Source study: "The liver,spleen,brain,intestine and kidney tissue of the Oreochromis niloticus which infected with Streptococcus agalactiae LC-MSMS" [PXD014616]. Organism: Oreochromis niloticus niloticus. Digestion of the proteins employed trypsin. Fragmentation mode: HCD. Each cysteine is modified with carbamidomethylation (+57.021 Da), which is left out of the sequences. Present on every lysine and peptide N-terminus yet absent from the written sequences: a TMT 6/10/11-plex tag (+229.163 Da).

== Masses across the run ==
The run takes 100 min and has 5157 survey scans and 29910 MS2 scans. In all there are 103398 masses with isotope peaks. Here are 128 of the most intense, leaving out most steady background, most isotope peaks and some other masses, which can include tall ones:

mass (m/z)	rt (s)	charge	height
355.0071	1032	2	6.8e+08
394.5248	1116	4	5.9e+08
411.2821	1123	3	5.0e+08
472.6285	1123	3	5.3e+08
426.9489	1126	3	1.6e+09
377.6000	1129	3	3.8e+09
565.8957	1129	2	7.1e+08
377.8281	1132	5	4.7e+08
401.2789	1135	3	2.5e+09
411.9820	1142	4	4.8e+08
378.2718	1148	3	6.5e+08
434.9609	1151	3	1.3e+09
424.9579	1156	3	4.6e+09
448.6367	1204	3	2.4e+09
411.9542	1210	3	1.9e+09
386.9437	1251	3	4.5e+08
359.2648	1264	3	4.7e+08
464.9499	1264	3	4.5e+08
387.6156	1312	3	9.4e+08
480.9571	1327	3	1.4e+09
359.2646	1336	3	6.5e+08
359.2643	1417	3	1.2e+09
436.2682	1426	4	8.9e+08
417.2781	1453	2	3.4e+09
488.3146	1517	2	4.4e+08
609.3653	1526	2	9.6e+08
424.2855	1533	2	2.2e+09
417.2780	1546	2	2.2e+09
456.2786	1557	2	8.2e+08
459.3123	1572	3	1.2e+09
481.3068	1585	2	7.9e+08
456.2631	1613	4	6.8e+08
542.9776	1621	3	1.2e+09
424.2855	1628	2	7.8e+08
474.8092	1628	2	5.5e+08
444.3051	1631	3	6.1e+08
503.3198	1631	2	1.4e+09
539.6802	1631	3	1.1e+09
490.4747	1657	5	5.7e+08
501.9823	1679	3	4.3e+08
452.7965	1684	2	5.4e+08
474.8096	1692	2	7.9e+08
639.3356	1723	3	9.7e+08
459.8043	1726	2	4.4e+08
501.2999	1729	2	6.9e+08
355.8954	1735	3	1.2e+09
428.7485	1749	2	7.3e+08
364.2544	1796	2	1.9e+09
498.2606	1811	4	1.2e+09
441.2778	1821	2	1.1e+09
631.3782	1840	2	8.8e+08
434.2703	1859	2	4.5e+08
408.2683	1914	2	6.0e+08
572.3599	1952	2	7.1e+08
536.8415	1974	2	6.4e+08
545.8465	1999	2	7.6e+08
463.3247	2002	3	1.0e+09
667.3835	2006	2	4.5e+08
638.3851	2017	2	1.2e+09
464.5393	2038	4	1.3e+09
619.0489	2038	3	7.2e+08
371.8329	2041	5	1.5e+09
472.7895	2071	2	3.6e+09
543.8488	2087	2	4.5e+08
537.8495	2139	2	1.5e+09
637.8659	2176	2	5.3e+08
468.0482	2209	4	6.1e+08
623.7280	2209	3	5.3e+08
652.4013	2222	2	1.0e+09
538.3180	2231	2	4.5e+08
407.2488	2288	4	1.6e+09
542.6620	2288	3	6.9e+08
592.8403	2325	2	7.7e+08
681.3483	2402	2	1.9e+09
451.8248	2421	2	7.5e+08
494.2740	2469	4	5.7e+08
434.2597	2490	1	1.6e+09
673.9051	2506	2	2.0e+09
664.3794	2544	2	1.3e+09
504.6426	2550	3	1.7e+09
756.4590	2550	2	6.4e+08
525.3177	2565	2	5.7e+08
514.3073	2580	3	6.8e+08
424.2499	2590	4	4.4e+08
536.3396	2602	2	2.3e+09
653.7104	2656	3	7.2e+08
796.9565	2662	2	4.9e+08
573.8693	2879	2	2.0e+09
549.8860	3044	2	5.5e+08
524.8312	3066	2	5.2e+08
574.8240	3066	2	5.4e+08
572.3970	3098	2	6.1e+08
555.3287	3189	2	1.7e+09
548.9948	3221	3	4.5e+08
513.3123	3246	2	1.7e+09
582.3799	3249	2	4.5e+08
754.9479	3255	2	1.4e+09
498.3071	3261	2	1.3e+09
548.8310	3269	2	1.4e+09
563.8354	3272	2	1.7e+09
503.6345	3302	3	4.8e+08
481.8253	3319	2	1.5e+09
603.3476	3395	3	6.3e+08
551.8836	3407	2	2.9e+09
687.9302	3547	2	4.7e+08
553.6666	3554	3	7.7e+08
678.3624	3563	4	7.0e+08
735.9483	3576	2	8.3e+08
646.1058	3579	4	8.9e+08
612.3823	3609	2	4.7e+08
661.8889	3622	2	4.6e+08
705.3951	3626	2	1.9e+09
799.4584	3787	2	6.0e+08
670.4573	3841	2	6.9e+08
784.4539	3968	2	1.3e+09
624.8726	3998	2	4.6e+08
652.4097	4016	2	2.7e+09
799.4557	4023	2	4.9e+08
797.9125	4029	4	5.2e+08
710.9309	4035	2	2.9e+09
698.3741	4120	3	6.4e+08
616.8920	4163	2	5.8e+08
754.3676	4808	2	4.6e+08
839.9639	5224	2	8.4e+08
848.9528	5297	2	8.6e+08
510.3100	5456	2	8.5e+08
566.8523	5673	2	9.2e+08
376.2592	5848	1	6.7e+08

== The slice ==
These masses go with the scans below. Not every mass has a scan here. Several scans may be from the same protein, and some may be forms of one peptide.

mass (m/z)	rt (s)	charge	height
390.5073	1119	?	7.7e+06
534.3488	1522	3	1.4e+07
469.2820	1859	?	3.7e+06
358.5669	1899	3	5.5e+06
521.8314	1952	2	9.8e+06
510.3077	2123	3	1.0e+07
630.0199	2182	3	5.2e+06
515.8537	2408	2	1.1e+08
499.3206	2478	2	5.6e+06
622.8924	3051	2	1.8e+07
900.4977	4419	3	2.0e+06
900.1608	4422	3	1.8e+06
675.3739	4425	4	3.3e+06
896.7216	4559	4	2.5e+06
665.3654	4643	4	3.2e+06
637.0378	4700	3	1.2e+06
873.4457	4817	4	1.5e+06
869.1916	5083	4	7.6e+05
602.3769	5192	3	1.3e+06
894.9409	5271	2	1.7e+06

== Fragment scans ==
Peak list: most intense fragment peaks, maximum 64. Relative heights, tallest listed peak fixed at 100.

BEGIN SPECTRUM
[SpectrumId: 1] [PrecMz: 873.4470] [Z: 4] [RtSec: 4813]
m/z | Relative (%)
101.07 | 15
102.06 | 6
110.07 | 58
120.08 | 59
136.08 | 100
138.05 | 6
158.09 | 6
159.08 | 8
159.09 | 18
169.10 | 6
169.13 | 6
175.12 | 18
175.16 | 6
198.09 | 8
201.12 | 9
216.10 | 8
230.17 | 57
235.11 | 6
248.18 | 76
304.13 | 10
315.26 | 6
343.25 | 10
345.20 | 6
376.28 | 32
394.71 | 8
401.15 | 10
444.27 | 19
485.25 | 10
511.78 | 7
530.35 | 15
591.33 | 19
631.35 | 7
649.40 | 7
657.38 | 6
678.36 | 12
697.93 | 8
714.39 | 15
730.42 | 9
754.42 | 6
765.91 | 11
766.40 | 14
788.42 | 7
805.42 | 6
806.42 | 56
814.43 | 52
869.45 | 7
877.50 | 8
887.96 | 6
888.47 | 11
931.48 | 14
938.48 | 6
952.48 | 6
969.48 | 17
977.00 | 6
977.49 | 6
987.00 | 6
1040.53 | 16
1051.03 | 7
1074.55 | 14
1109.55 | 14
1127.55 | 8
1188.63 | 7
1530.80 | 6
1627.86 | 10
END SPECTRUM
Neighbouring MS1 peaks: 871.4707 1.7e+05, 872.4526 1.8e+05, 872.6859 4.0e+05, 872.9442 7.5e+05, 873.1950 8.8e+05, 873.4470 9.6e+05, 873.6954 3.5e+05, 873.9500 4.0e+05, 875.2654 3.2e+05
Likeliest peptide: LTSIDFEKDDDTNFHM[Oxidation]DFIVAASNLR isolated at M+2
Posterior probability: 55%
Other contenders: none
Peak identities: 102.06 (imm E), 110.07 (imm H), 120.08 (imm F), 158.09 (y1-17), 175.12 (y1), 230.17 (cleaved tag), 315.26 (a1), 343.25 (b1), 631.35 (y6), 730.42 (y7), 754.42 (b9(2+)), 869.45 (b11(2+)), 977.00 (b13(2+)), 1188.63 (y11-64)

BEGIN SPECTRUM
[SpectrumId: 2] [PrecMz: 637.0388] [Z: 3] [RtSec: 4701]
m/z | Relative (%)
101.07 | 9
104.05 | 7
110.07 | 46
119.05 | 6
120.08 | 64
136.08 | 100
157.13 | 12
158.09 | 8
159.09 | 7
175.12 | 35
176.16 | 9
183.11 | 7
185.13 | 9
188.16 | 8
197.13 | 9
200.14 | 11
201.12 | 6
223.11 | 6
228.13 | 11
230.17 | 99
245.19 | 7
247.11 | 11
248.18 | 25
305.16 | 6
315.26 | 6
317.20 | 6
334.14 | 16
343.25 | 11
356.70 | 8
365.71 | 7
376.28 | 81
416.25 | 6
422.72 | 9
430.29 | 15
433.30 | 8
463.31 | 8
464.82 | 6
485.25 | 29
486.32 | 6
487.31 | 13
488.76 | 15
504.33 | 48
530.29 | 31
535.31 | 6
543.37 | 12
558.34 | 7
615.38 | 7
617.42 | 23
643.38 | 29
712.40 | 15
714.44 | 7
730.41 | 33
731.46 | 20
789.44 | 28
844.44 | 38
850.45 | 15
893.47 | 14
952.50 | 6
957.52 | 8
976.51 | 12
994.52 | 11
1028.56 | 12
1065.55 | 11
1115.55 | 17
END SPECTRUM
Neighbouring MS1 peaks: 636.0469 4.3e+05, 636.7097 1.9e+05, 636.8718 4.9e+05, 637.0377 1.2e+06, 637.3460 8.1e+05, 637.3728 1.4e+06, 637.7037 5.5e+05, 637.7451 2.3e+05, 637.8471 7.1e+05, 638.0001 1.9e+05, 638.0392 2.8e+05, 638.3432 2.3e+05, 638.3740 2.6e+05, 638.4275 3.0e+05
Likeliest peptide: WNISYTALNLQK
Posterior probability: 99%
Other contenders: none
Peak identities: 101.07 (imm Q), 136.08 (imm Y), 159.09 (imm W), 230.17 (cleaved tag), 376.28 (y1), 416.25 (b1), 486.32 (y2-18), 487.31 (y2-17), 504.33 (y2), 530.29 (b2), 615.38 (a3), 617.42 (y3), 643.38 (b3), 712.40 (b4-18), 714.44 (y4-17), 730.41 (b4), 731.46 (y4), 893.47 (b5), 976.51 (b6-18), 994.52 (b6), 1065.55 (b7)

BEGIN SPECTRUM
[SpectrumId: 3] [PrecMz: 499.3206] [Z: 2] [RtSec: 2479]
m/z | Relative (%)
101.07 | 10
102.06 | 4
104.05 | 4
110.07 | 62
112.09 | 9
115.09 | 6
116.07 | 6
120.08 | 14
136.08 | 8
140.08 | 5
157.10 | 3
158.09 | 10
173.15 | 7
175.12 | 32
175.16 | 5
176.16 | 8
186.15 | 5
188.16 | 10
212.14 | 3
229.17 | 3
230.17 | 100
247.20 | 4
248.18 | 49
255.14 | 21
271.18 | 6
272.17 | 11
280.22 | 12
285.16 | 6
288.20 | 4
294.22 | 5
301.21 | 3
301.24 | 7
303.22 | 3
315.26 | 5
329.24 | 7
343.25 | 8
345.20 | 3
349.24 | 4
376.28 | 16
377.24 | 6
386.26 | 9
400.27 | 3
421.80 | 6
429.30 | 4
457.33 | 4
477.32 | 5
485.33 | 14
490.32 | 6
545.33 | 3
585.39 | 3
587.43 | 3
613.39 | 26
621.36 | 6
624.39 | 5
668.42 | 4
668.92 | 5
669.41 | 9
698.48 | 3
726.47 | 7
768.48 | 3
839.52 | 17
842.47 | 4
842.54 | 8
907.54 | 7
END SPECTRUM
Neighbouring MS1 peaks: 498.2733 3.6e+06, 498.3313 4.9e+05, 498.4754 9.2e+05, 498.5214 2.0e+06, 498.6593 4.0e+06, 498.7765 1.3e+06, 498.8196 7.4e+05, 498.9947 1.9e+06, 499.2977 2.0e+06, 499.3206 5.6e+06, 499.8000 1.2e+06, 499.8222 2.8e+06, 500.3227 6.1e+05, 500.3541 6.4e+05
Likeliest peptide: VGVQIPR
Posterior probability: 98%
Other contenders: none
Peak identities: 101.07 (imm Q), 112.09 (imm R-17), 158.09 (y1-17), 175.12 (y1), 230.17 (cleaved tag), 255.14 (y2-17), 272.17 (y2), 285.16 (int(GVQ)), 301.24 (a1), 329.24 (b1), 386.26 (b2), 457.33 (a3), 485.33 (b3), 490.32 (precursor-18(2+)), 585.39 (a4), 613.39 (b4), 698.48 (a5), 726.47 (b5)

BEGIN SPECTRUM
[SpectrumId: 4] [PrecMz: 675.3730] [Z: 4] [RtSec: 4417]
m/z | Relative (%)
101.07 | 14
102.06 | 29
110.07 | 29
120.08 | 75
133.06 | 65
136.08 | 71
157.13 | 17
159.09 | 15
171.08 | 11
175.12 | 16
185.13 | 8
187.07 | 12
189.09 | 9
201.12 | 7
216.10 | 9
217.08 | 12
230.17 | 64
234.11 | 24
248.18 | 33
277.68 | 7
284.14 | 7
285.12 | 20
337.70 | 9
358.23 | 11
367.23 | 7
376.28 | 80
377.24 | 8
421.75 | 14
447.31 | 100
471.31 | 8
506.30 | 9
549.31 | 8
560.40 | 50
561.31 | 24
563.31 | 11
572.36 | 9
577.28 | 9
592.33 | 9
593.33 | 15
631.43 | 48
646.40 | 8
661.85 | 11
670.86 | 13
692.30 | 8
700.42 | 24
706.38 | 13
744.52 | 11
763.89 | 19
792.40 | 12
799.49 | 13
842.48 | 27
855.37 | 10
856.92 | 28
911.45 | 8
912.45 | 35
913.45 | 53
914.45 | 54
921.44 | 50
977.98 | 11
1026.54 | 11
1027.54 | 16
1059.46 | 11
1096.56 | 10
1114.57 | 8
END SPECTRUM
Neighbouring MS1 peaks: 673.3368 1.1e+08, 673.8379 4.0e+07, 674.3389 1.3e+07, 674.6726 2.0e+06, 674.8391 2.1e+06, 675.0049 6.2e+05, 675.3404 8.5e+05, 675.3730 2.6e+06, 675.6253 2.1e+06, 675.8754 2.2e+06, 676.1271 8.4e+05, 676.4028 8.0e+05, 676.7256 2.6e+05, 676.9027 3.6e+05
Likeliest peptide: HGHLPAPWSQADGEELLALAK
Posterior probability: 99%
Other contenders: none
Peak identities: 101.07 (imm Q), 102.06 (imm E), 110.07 (imm H), 157.13 (int(LA-28)), 159.09 (imm W), 185.13 (int(LA)), 187.07 (int(AD)), 216.10 (int(SQ)), 230.17 (cleaved tag), 284.14 (int(PW)), 337.70 (b4(2+)), 367.23 (b1), 376.28 (y1), 421.75 (b6(2+)), 447.31 (y2), 560.40 (y3), 561.31 (b3), 563.31 (b8(2+)), 631.43 (y4), 661.85 (b10-18(2+)), 670.86 (b10(2+)), 706.38 (b11(2+)), 744.52 (y5), 763.89 (b12(2+)), 792.40 (b13(2+)), 842.48 (b6), 856.92 (b14(2+)), 921.44 (b15(2+)), 977.98 (b16(2+))

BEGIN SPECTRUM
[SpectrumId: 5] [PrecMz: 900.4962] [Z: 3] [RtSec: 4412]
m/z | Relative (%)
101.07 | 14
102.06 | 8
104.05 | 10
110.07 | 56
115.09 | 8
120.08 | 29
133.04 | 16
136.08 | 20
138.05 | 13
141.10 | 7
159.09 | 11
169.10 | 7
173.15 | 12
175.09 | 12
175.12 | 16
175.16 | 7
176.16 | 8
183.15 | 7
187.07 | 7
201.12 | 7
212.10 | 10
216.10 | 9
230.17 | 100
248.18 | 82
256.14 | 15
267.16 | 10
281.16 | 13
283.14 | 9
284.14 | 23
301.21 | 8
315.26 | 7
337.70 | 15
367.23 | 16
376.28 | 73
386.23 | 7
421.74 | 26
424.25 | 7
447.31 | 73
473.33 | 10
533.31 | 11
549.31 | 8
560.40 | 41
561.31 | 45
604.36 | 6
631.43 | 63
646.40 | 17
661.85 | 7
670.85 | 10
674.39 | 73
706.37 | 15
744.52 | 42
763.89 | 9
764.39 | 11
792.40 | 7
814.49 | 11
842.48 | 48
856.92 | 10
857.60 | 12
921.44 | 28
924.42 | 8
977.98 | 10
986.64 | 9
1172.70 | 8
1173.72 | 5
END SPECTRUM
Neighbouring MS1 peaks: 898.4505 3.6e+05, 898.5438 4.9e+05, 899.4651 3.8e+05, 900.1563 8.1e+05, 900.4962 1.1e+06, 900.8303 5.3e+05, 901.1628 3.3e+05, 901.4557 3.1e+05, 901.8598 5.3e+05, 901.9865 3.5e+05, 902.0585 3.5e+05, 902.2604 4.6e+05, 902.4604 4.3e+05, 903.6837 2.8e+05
Likeliest peptide: HGHLPAPWSQADGEELLALAK isolated at M+1
Posterior probability: 99%
Other contenders: none
Peak identities: 101.07 (imm Q), 102.06 (imm E), 110.07 (imm H), 141.10 (int(PA-28)), 159.09 (imm W), 169.10 (int(PA)), 187.07 (int(AD)), 216.10 (int(SQ)), 230.17 (cleaved tag), 256.14 (int(PW-28)), 281.16 (b3(2+)), 284.14 (int(PW)), 337.70 (b4(2+)), 367.23 (b1), 376.28 (y1), 386.23 (b5(2+)), 421.74 (b6(2+)), 424.25 (b2), 447.31 (y2), 533.31 (a3), 560.40 (y3), 561.31 (b3), 631.43 (y4), 646.40 (a4), 661.85 (b10-18(2+)), 670.85 (b10(2+)), 674.39 (b4), 706.37 (b11(2+)), 744.52 (y5), 763.89 (b12(2+)), 764.39 (b12(2+) isotope), 792.40 (b13(2+)), 814.49 (a6), 842.48 (b6), 856.92 (b14(2+)), 857.60 (y6), 921.44 (b15(2+)), 977.98 (b16(2+)), 986.64 (y7), 1172.70 (y9)

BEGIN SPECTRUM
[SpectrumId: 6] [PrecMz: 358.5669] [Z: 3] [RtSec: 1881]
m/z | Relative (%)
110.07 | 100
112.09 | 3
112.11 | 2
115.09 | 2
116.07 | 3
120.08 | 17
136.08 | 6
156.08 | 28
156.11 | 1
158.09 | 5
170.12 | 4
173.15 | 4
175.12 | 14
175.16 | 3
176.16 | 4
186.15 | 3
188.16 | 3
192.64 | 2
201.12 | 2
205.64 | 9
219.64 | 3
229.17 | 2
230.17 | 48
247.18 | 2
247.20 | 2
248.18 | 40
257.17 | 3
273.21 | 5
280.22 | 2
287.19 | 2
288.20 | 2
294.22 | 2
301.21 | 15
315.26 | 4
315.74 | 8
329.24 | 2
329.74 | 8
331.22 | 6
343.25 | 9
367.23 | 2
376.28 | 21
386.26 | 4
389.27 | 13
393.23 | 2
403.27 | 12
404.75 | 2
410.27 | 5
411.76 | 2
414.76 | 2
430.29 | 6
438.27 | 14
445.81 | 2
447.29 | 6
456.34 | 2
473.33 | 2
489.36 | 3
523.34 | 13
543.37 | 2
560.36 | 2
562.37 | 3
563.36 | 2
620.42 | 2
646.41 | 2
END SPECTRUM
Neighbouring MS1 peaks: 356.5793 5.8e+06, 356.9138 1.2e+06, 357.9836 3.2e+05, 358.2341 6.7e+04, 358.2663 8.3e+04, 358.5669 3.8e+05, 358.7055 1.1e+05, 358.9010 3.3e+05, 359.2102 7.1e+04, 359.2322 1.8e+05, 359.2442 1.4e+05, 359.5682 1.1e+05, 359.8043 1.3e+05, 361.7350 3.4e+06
Likeliest peptide: not identified

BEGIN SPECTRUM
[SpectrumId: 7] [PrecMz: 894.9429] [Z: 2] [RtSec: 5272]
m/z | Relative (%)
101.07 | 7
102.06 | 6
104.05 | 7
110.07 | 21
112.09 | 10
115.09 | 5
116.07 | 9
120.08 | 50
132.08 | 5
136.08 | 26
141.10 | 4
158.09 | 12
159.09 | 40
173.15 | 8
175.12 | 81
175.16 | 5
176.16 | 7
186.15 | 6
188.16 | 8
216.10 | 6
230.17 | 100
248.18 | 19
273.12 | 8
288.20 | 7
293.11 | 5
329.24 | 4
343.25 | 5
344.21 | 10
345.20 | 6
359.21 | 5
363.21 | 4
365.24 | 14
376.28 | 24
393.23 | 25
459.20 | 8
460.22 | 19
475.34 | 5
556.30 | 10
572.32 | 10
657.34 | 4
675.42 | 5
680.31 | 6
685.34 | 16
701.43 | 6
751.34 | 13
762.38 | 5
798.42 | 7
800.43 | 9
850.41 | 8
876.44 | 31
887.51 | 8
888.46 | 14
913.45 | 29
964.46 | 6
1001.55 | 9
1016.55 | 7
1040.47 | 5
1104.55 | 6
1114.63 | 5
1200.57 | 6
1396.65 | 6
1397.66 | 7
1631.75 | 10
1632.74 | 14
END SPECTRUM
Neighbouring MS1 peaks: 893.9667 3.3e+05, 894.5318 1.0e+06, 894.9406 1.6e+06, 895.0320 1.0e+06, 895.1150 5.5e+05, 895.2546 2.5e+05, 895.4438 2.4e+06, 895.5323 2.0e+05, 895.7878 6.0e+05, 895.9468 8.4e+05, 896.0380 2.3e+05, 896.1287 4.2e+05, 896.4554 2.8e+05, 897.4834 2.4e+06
Likeliest peptide: YYEIDWTLWDR
Posterior probability: 99%
Other contenders: none
Peak identities: 102.06 (imm E), 112.09 (imm R-17), 136.08 (imm Y), 158.09 (y1-17), 159.09 (imm W), 175.12 (y1), 230.17 (cleaved tag), 273.12 (y2-17), 365.24 (a1), 393.23 (b1), 459.20 (y3-17), 556.30 (b2), 657.34 (a3), 685.34 (b3), 798.42 (b4), 876.44 (y6), 913.45 (b5), 1104.55 (y8), 1200.57 (b7), 1396.65 (y10), 1397.66 (y10 isotope)

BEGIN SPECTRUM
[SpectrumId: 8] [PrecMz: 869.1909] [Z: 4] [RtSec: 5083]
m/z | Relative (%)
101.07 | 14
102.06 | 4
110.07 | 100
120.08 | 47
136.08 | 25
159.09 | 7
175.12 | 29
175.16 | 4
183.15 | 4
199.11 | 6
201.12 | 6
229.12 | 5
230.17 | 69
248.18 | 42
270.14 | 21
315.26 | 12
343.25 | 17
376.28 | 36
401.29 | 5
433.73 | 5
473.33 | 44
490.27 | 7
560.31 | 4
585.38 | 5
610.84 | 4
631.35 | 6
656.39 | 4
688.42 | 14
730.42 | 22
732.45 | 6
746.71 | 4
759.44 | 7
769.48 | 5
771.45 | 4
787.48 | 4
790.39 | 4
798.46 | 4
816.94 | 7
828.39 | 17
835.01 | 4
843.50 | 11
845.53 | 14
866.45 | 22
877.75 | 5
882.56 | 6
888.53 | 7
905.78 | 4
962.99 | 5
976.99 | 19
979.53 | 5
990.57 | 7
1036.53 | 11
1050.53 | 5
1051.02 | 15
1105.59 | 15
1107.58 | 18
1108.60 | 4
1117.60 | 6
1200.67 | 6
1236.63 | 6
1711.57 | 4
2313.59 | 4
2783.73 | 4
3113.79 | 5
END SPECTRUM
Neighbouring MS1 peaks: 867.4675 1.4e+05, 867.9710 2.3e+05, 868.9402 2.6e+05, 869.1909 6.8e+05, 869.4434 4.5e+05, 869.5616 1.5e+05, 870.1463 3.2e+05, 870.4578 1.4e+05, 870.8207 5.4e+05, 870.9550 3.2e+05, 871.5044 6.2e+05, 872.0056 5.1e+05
Likeliest peptide: LTSIDFEKDDDTNFHMDFIVAASNLR isolated at M+1
Posterior probability: 90%
Other contenders: none
Peak identities: 102.06 (imm E), 110.07 (imm H), 120.08 (imm F), 175.12 (y1), 230.17 (cleaved tag), 315.26 (a1), 343.25 (b1), 560.31 (y5), 631.35 (y6), 730.42 (y7), 759.44 (b5), 828.39 (b17(3+)), 843.50 (y8), 976.99 (b13(2+)), 990.57 (y9), 1050.53 (b14(2+)), 1105.59 (y10), 1236.63 (y11)

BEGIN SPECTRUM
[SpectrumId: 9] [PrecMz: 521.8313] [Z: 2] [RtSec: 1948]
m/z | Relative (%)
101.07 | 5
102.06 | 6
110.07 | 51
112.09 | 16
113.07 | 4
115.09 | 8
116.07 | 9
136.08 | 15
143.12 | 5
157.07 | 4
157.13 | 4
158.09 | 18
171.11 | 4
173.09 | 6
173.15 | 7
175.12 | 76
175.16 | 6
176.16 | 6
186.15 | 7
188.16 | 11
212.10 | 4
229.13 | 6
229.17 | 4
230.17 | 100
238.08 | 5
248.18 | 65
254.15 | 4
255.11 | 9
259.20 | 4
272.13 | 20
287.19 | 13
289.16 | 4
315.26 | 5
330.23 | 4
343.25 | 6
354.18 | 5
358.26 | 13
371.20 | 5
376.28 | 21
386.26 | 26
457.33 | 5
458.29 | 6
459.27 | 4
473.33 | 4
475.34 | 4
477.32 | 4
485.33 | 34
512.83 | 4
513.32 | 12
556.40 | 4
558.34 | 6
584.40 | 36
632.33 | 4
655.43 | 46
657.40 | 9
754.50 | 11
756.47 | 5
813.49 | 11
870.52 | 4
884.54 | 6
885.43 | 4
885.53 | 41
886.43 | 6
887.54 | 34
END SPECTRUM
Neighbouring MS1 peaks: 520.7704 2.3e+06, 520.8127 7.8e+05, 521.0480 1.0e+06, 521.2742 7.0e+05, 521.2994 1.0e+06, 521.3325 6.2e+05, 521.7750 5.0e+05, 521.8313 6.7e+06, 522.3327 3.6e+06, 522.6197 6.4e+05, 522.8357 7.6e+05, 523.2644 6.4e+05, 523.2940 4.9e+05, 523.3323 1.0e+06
Likeliest peptide: GVVVAVNR
Posterior probability: 99%
Other contenders: none
Peak identities: 112.09 (imm R-17), 158.09 (y1-17), 175.12 (y1), 230.17 (cleaved tag), 259.20 (a1), 272.13 (y2-17), 287.19 (b1), 289.16 (y2), 358.26 (a2), 371.20 (y3-17), 386.26 (b2), 457.33 (a3), 459.27 (y4), 485.33 (b3), 512.83 (precursor-18(2+)), 513.32 (precursor-17(2+)), 556.40 (a4), 558.34 (y5), 584.40 (b4), 655.43 (b5), 657.40 (y6), 754.50 (b6), 756.47 (y7)

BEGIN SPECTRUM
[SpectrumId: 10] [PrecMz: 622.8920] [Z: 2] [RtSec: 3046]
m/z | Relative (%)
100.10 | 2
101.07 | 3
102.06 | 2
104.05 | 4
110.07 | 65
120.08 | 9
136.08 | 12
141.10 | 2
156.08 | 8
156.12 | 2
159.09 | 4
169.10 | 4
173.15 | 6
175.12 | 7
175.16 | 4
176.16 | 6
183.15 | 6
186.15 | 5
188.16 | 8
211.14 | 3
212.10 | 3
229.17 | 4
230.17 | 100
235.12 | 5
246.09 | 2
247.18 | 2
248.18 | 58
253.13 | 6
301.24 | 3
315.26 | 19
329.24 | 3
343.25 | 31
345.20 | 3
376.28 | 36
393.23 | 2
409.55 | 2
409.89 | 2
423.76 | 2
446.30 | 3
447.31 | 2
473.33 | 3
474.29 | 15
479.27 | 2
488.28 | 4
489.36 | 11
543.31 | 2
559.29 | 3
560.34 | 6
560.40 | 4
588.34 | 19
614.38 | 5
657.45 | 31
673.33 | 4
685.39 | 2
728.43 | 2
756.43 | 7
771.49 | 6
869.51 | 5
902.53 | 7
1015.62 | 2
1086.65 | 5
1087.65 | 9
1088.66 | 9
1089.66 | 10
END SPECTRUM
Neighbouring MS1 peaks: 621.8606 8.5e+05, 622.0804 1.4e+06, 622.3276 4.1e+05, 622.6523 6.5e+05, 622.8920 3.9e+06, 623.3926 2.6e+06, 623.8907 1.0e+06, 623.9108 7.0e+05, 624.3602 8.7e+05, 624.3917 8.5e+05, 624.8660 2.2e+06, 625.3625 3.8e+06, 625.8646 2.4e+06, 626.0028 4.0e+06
Likeliest peptide: LMNPAIK
Posterior probability: 99%
Other contenders: none
Peak identities: 104.05 (imm M), 230.17 (cleaved tag), 315.26 (a1), 343.25 (b1), 376.28 (y1), 446.30 (a2), 474.29 (b2), 489.36 (y2), 560.34 (a3), 560.40 (y3), 588.34 (b3), 614.38 (precursor-17(2+)), 657.45 (y4), 685.39 (b4), 728.43 (a5), 756.43 (b5), 771.49 (y5), 869.51 (b6), 902.53 (y6)

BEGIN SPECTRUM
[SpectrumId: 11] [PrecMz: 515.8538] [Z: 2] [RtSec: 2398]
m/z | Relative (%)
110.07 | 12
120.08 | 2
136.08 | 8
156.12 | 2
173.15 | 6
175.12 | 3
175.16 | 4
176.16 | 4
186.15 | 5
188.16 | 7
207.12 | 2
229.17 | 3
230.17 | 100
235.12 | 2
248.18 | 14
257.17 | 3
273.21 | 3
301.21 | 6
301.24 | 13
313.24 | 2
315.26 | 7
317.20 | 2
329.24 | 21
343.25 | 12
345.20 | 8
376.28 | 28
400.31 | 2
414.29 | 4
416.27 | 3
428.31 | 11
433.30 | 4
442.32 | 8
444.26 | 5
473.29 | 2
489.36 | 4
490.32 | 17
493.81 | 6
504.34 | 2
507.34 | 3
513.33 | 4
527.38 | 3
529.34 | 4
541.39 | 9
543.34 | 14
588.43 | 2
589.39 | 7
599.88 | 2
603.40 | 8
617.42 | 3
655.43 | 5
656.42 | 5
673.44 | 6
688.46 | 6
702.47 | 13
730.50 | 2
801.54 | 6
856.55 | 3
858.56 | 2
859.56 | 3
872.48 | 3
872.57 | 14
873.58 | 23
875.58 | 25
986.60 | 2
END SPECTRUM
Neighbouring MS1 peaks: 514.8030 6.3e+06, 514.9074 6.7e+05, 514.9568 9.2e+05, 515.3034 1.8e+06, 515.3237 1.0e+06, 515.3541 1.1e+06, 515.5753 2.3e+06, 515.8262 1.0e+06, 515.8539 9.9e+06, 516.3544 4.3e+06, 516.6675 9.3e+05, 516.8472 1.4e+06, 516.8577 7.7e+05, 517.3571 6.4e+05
Likeliest peptide: not identified

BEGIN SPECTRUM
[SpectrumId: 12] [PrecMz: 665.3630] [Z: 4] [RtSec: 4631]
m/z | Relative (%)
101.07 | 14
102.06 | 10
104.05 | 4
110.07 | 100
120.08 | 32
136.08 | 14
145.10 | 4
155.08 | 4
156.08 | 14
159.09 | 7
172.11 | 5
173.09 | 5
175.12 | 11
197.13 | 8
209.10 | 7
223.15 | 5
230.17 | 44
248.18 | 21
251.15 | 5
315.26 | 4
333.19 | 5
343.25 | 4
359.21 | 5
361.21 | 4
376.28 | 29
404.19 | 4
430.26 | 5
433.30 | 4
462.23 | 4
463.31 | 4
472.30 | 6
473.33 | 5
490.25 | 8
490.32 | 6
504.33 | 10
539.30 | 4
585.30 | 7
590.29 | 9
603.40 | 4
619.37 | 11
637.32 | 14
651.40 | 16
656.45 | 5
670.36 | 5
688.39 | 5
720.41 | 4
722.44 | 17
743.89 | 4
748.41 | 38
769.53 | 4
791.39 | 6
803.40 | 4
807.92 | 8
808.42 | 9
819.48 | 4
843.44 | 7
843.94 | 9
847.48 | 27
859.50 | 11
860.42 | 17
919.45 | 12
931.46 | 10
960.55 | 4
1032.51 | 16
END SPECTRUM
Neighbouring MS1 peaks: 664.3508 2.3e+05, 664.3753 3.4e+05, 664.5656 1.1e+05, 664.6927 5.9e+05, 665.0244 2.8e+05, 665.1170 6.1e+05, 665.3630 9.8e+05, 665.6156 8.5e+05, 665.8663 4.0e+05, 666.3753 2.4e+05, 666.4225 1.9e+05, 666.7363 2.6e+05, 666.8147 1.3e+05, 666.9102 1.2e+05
Likeliest peptide: MEFPGQLHLGFQAIHAFQK isolated at M+1
Posterior probability: 98%
Other contenders: none
Peak identities: 101.07 (imm Q), 102.06 (imm E), 104.05 (imm M), 110.07 (imm H), 120.08 (imm F), 155.08 (int(PG)), 209.10 (int(HA)), 223.15 (int(LH-28)), 230.17 (cleaved tag), 251.15 (int(LH)), 361.21 (b1), 376.28 (y1), 404.19 (int(GFQA)), 430.26 (y5(2+)), 490.25 (b2), 504.33 (y2), 585.30 (b8(2+)), 637.32 (b3), 651.40 (y3), 670.36 (b10(2+)), 688.39 (y10(2+)), 722.44 (y4), 743.89 (b11(2+)), 791.39 (b5), 807.92 (b12(2+)), 808.42 (b12(2+) isotope), 843.44 (b13(2+)), 843.94 (b13(2+) isotope), 859.50 (y5), 919.45 (b6)

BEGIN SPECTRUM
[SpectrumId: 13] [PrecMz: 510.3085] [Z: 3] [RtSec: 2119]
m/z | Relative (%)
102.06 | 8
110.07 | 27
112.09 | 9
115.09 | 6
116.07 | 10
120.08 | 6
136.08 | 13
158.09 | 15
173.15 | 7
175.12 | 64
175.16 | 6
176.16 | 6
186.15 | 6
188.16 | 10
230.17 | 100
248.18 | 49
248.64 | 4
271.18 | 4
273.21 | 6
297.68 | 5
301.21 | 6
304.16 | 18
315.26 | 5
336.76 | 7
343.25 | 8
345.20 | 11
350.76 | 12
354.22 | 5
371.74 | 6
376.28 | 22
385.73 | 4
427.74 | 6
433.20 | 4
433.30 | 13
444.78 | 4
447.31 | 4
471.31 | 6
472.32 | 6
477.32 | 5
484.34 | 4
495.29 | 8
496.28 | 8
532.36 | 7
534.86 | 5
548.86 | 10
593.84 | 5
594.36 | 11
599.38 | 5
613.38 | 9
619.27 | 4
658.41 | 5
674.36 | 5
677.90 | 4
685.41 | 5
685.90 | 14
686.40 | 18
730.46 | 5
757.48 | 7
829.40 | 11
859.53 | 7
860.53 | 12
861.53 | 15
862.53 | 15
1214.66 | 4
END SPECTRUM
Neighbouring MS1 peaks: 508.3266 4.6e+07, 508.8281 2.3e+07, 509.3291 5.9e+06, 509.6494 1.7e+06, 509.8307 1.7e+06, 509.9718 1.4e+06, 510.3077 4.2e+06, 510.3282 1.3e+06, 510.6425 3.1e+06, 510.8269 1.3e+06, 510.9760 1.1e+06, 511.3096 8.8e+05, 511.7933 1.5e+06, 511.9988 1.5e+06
Likeliest peptide: LKPLGEEER
Posterior probability: 99%
Other contenders: none
Peak identities: 102.06 (imm E), 112.09 (imm R-17), 158.09 (y1-17), 175.12 (y1), 230.17 (cleaved tag), 304.16 (y2), 315.26 (a1), 343.25 (b1), 350.76 (b2(2+)), 433.20 (y3), 447.31 (b4-17(2+)), 484.34 (b5(2+)), 548.86 (b6(2+)), 593.84 (y8(2+)), 613.38 (b7(2+)), 619.27 (y5), 677.90 (b8(2+)), 829.40 (y7)

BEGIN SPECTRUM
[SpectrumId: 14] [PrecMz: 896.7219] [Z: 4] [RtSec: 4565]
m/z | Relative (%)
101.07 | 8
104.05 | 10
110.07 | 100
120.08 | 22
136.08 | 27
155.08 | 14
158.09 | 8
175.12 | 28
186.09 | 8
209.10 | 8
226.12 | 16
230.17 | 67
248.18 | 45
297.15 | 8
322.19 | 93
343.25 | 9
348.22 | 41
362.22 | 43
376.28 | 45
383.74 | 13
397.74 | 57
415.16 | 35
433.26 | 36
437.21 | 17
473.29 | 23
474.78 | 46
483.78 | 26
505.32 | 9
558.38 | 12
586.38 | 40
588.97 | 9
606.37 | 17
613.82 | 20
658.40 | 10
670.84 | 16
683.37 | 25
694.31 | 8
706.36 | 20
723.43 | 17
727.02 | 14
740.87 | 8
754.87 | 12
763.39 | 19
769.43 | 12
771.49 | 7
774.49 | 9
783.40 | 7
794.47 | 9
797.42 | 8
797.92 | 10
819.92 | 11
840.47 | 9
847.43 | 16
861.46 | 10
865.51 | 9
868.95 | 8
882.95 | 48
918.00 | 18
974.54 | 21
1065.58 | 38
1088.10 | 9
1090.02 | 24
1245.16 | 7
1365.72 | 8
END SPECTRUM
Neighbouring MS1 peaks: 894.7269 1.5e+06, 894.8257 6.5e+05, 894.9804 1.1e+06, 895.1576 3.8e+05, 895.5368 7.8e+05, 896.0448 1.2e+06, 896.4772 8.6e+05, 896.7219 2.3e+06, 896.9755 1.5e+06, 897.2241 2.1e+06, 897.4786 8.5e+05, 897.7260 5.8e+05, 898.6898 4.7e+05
Likeliest peptide: DSLIIYQGHHGDAGAPMADIILPGAAYTEK isolated at M+1
Posterior probability: 90%
Other contenders: none
Peak identities: 101.07 (imm Q), 104.05 (imm M), 110.07 (imm H), 136.08 (imm Y), 226.12 (int(GAP)), 230.17 (cleaved tag), 297.15 (int(AGAP)), 376.28 (y1), 415.16 (int(PMAD)), 505.32 (y2), 588.97 (b15(3+)), 606.37 (y3), 658.40 (b4), 727.02 (b19(3+)), 769.43 (y4), 771.49 (b5), 783.40 (b12(2+)), 840.47 (y5), 847.43 (b14(2+)), 882.95 (b15(2+)), 1065.58 (y8), 1090.02 (b19(2+))

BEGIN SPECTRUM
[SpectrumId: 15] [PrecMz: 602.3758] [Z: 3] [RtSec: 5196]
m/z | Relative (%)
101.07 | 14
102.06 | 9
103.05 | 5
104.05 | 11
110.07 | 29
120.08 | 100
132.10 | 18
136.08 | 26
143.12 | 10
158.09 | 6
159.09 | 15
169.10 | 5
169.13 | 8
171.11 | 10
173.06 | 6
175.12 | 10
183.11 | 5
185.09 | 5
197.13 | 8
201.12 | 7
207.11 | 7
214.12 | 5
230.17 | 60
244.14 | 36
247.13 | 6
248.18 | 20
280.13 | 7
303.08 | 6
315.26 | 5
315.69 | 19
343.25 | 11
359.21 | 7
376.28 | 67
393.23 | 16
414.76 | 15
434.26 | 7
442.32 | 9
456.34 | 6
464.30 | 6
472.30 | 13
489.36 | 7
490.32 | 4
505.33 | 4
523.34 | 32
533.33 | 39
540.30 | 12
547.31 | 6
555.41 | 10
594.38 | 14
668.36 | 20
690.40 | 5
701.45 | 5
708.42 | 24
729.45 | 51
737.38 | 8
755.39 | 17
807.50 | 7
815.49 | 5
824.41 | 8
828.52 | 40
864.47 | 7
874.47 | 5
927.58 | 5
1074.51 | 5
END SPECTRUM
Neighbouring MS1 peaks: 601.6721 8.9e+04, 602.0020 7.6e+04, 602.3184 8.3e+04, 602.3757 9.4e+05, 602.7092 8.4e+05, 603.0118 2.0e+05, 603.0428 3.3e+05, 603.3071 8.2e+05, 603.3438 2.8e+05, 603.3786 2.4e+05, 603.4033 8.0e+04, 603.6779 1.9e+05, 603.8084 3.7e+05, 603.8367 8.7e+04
Likeliest peptide: FGVPVVVAVNAFK
Posterior probability: 99%
Other contenders: none
Peak identities: 120.08 (imm F), 143.12 (int(VA-28)), 169.13 (int(VP-28)), 171.11 (int(VA)), 197.13 (int(VP)), 214.12 (int(VN)), 230.17 (cleaved tag), 376.28 (y1), 434.26 (b2), 505.33 (a3), 523.34 (y2), 533.33 (b3), 594.38 (y3), 701.45 (a5), 708.42 (y4), 729.45 (b5), 807.50 (y5), 828.52 (b6), 927.58 (b7)

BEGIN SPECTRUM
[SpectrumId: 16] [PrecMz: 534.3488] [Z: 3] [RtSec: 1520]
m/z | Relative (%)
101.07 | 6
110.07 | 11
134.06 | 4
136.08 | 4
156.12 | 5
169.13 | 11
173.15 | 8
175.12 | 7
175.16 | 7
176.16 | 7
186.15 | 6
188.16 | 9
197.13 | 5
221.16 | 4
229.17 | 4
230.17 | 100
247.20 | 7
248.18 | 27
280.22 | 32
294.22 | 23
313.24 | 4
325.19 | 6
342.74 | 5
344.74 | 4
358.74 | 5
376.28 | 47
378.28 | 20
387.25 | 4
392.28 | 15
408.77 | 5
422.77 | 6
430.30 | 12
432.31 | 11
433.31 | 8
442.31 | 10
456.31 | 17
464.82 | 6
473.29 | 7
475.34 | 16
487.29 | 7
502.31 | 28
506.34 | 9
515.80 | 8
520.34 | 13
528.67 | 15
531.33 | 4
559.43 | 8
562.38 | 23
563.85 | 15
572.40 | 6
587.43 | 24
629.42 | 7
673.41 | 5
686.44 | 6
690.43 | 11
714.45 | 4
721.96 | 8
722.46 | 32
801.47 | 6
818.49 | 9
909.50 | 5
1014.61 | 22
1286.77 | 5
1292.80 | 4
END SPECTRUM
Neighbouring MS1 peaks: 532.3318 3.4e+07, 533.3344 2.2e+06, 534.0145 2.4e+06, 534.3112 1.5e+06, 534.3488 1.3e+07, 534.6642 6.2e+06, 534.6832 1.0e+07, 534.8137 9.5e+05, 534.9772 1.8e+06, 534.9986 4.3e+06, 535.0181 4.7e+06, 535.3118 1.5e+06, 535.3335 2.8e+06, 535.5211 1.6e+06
Likeliest peptide: KPVQQSVK
Posterior probability: 99%
Other contenders: none
Peak identities: 101.07 (imm Q), 230.17 (cleaved tag), 294.22 (b1(2+)), 325.19 (int(PVQ)), 342.74 (b2(2+)), 376.28 (y1), 392.28 (b3(2+)), 456.31 (b4(2+)), 475.34 (y2), 520.34 (b5(2+)), 528.67 (precursor-17(3+)), 559.43 (a1), 562.38 (y3), 563.85 (b6(2+)), 587.43 (b1), 673.41 (y4-17), 690.43 (y4), 801.47 (y5-17), 818.49 (y5), 1014.61 (y7)

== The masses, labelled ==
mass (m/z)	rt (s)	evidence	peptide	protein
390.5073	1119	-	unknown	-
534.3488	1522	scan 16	KPVQQSVK	VWFA domain-containing protein (A0A669EDW2)
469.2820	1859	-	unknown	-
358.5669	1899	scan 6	unknown	-
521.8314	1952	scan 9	GVVVAVNR	VWFA domain-containing protein (A0A669EDW2)
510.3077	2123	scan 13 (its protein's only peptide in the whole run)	LKPLGEEER	THOP1 (rests on one peptide)
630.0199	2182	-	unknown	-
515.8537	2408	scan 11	unknown	-
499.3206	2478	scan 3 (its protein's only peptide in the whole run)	VGVQIPR	NDUFS1 (rests on one peptide)
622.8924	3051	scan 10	LMNPAIK	uba1
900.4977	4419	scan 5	HGHLPAPWSQADGEELLALAK isolated at M+1	uba1
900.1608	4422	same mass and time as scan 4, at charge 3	HGHLPAPWSQADGEELLALAK	uba1
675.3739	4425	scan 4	HGHLPAPWSQADGEELLALAK	uba1
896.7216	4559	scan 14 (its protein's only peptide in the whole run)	DSLIIYQGHHGDAGAPMADIILPGAAYTEK isolated at M+1	NDUFS1 (rests on one peptide)
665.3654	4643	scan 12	MEFPGQLHLGFQAIHAFQK isolated at M+1	uba1
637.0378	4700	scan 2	WNISYTALNLQK	MTHFD1
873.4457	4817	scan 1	LTSIDFEKDDDTNFHM[Oxidation]DFIVAASNLR isolated at M+2 (uncertain)	uba1, if the peptide is right
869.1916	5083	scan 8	LTSIDFEKDDDTNFHMDFIVAASNLR isolated at M+1	uba1
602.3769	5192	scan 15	FGVPVVVAVNAFK	MTHFD1
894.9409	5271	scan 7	YYEIDWTLWDR	uba1

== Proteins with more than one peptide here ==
- Scans 2 and 15: 2 peptides of C-1-tetrahydrofolate synthase, cytoplasmic (MTHFD1, A0A669EKZ6). These scans cover residues 305-316 and 750-762 of its 971 residues.
- Scans 3 and 14: 2 peptides of NADH-ubiquinone oxidoreductase 75 kDa subunit, mitochondrial (NDUFS1, I3KDG7). These scans cover residues 60-66 and 583-612 of its 745 residues.
- Scans 4, 5, 7, 8, 10 and 12: 5 peptides of E1 ubiquitin-activating enzyme (uba1, A0A669DHN8). These scans cover residues 351-369, 371-391, 566-572, 871-896 and 974-984 of its 1085 residues. Scan 1 may belong here too.
- Scans 9 and 16: 2 peptides of VWFA domain-containing protein (LOC102080873, A0A669EDW2). These scans cover residues 421-428 and 926-933 of its 1137 residues.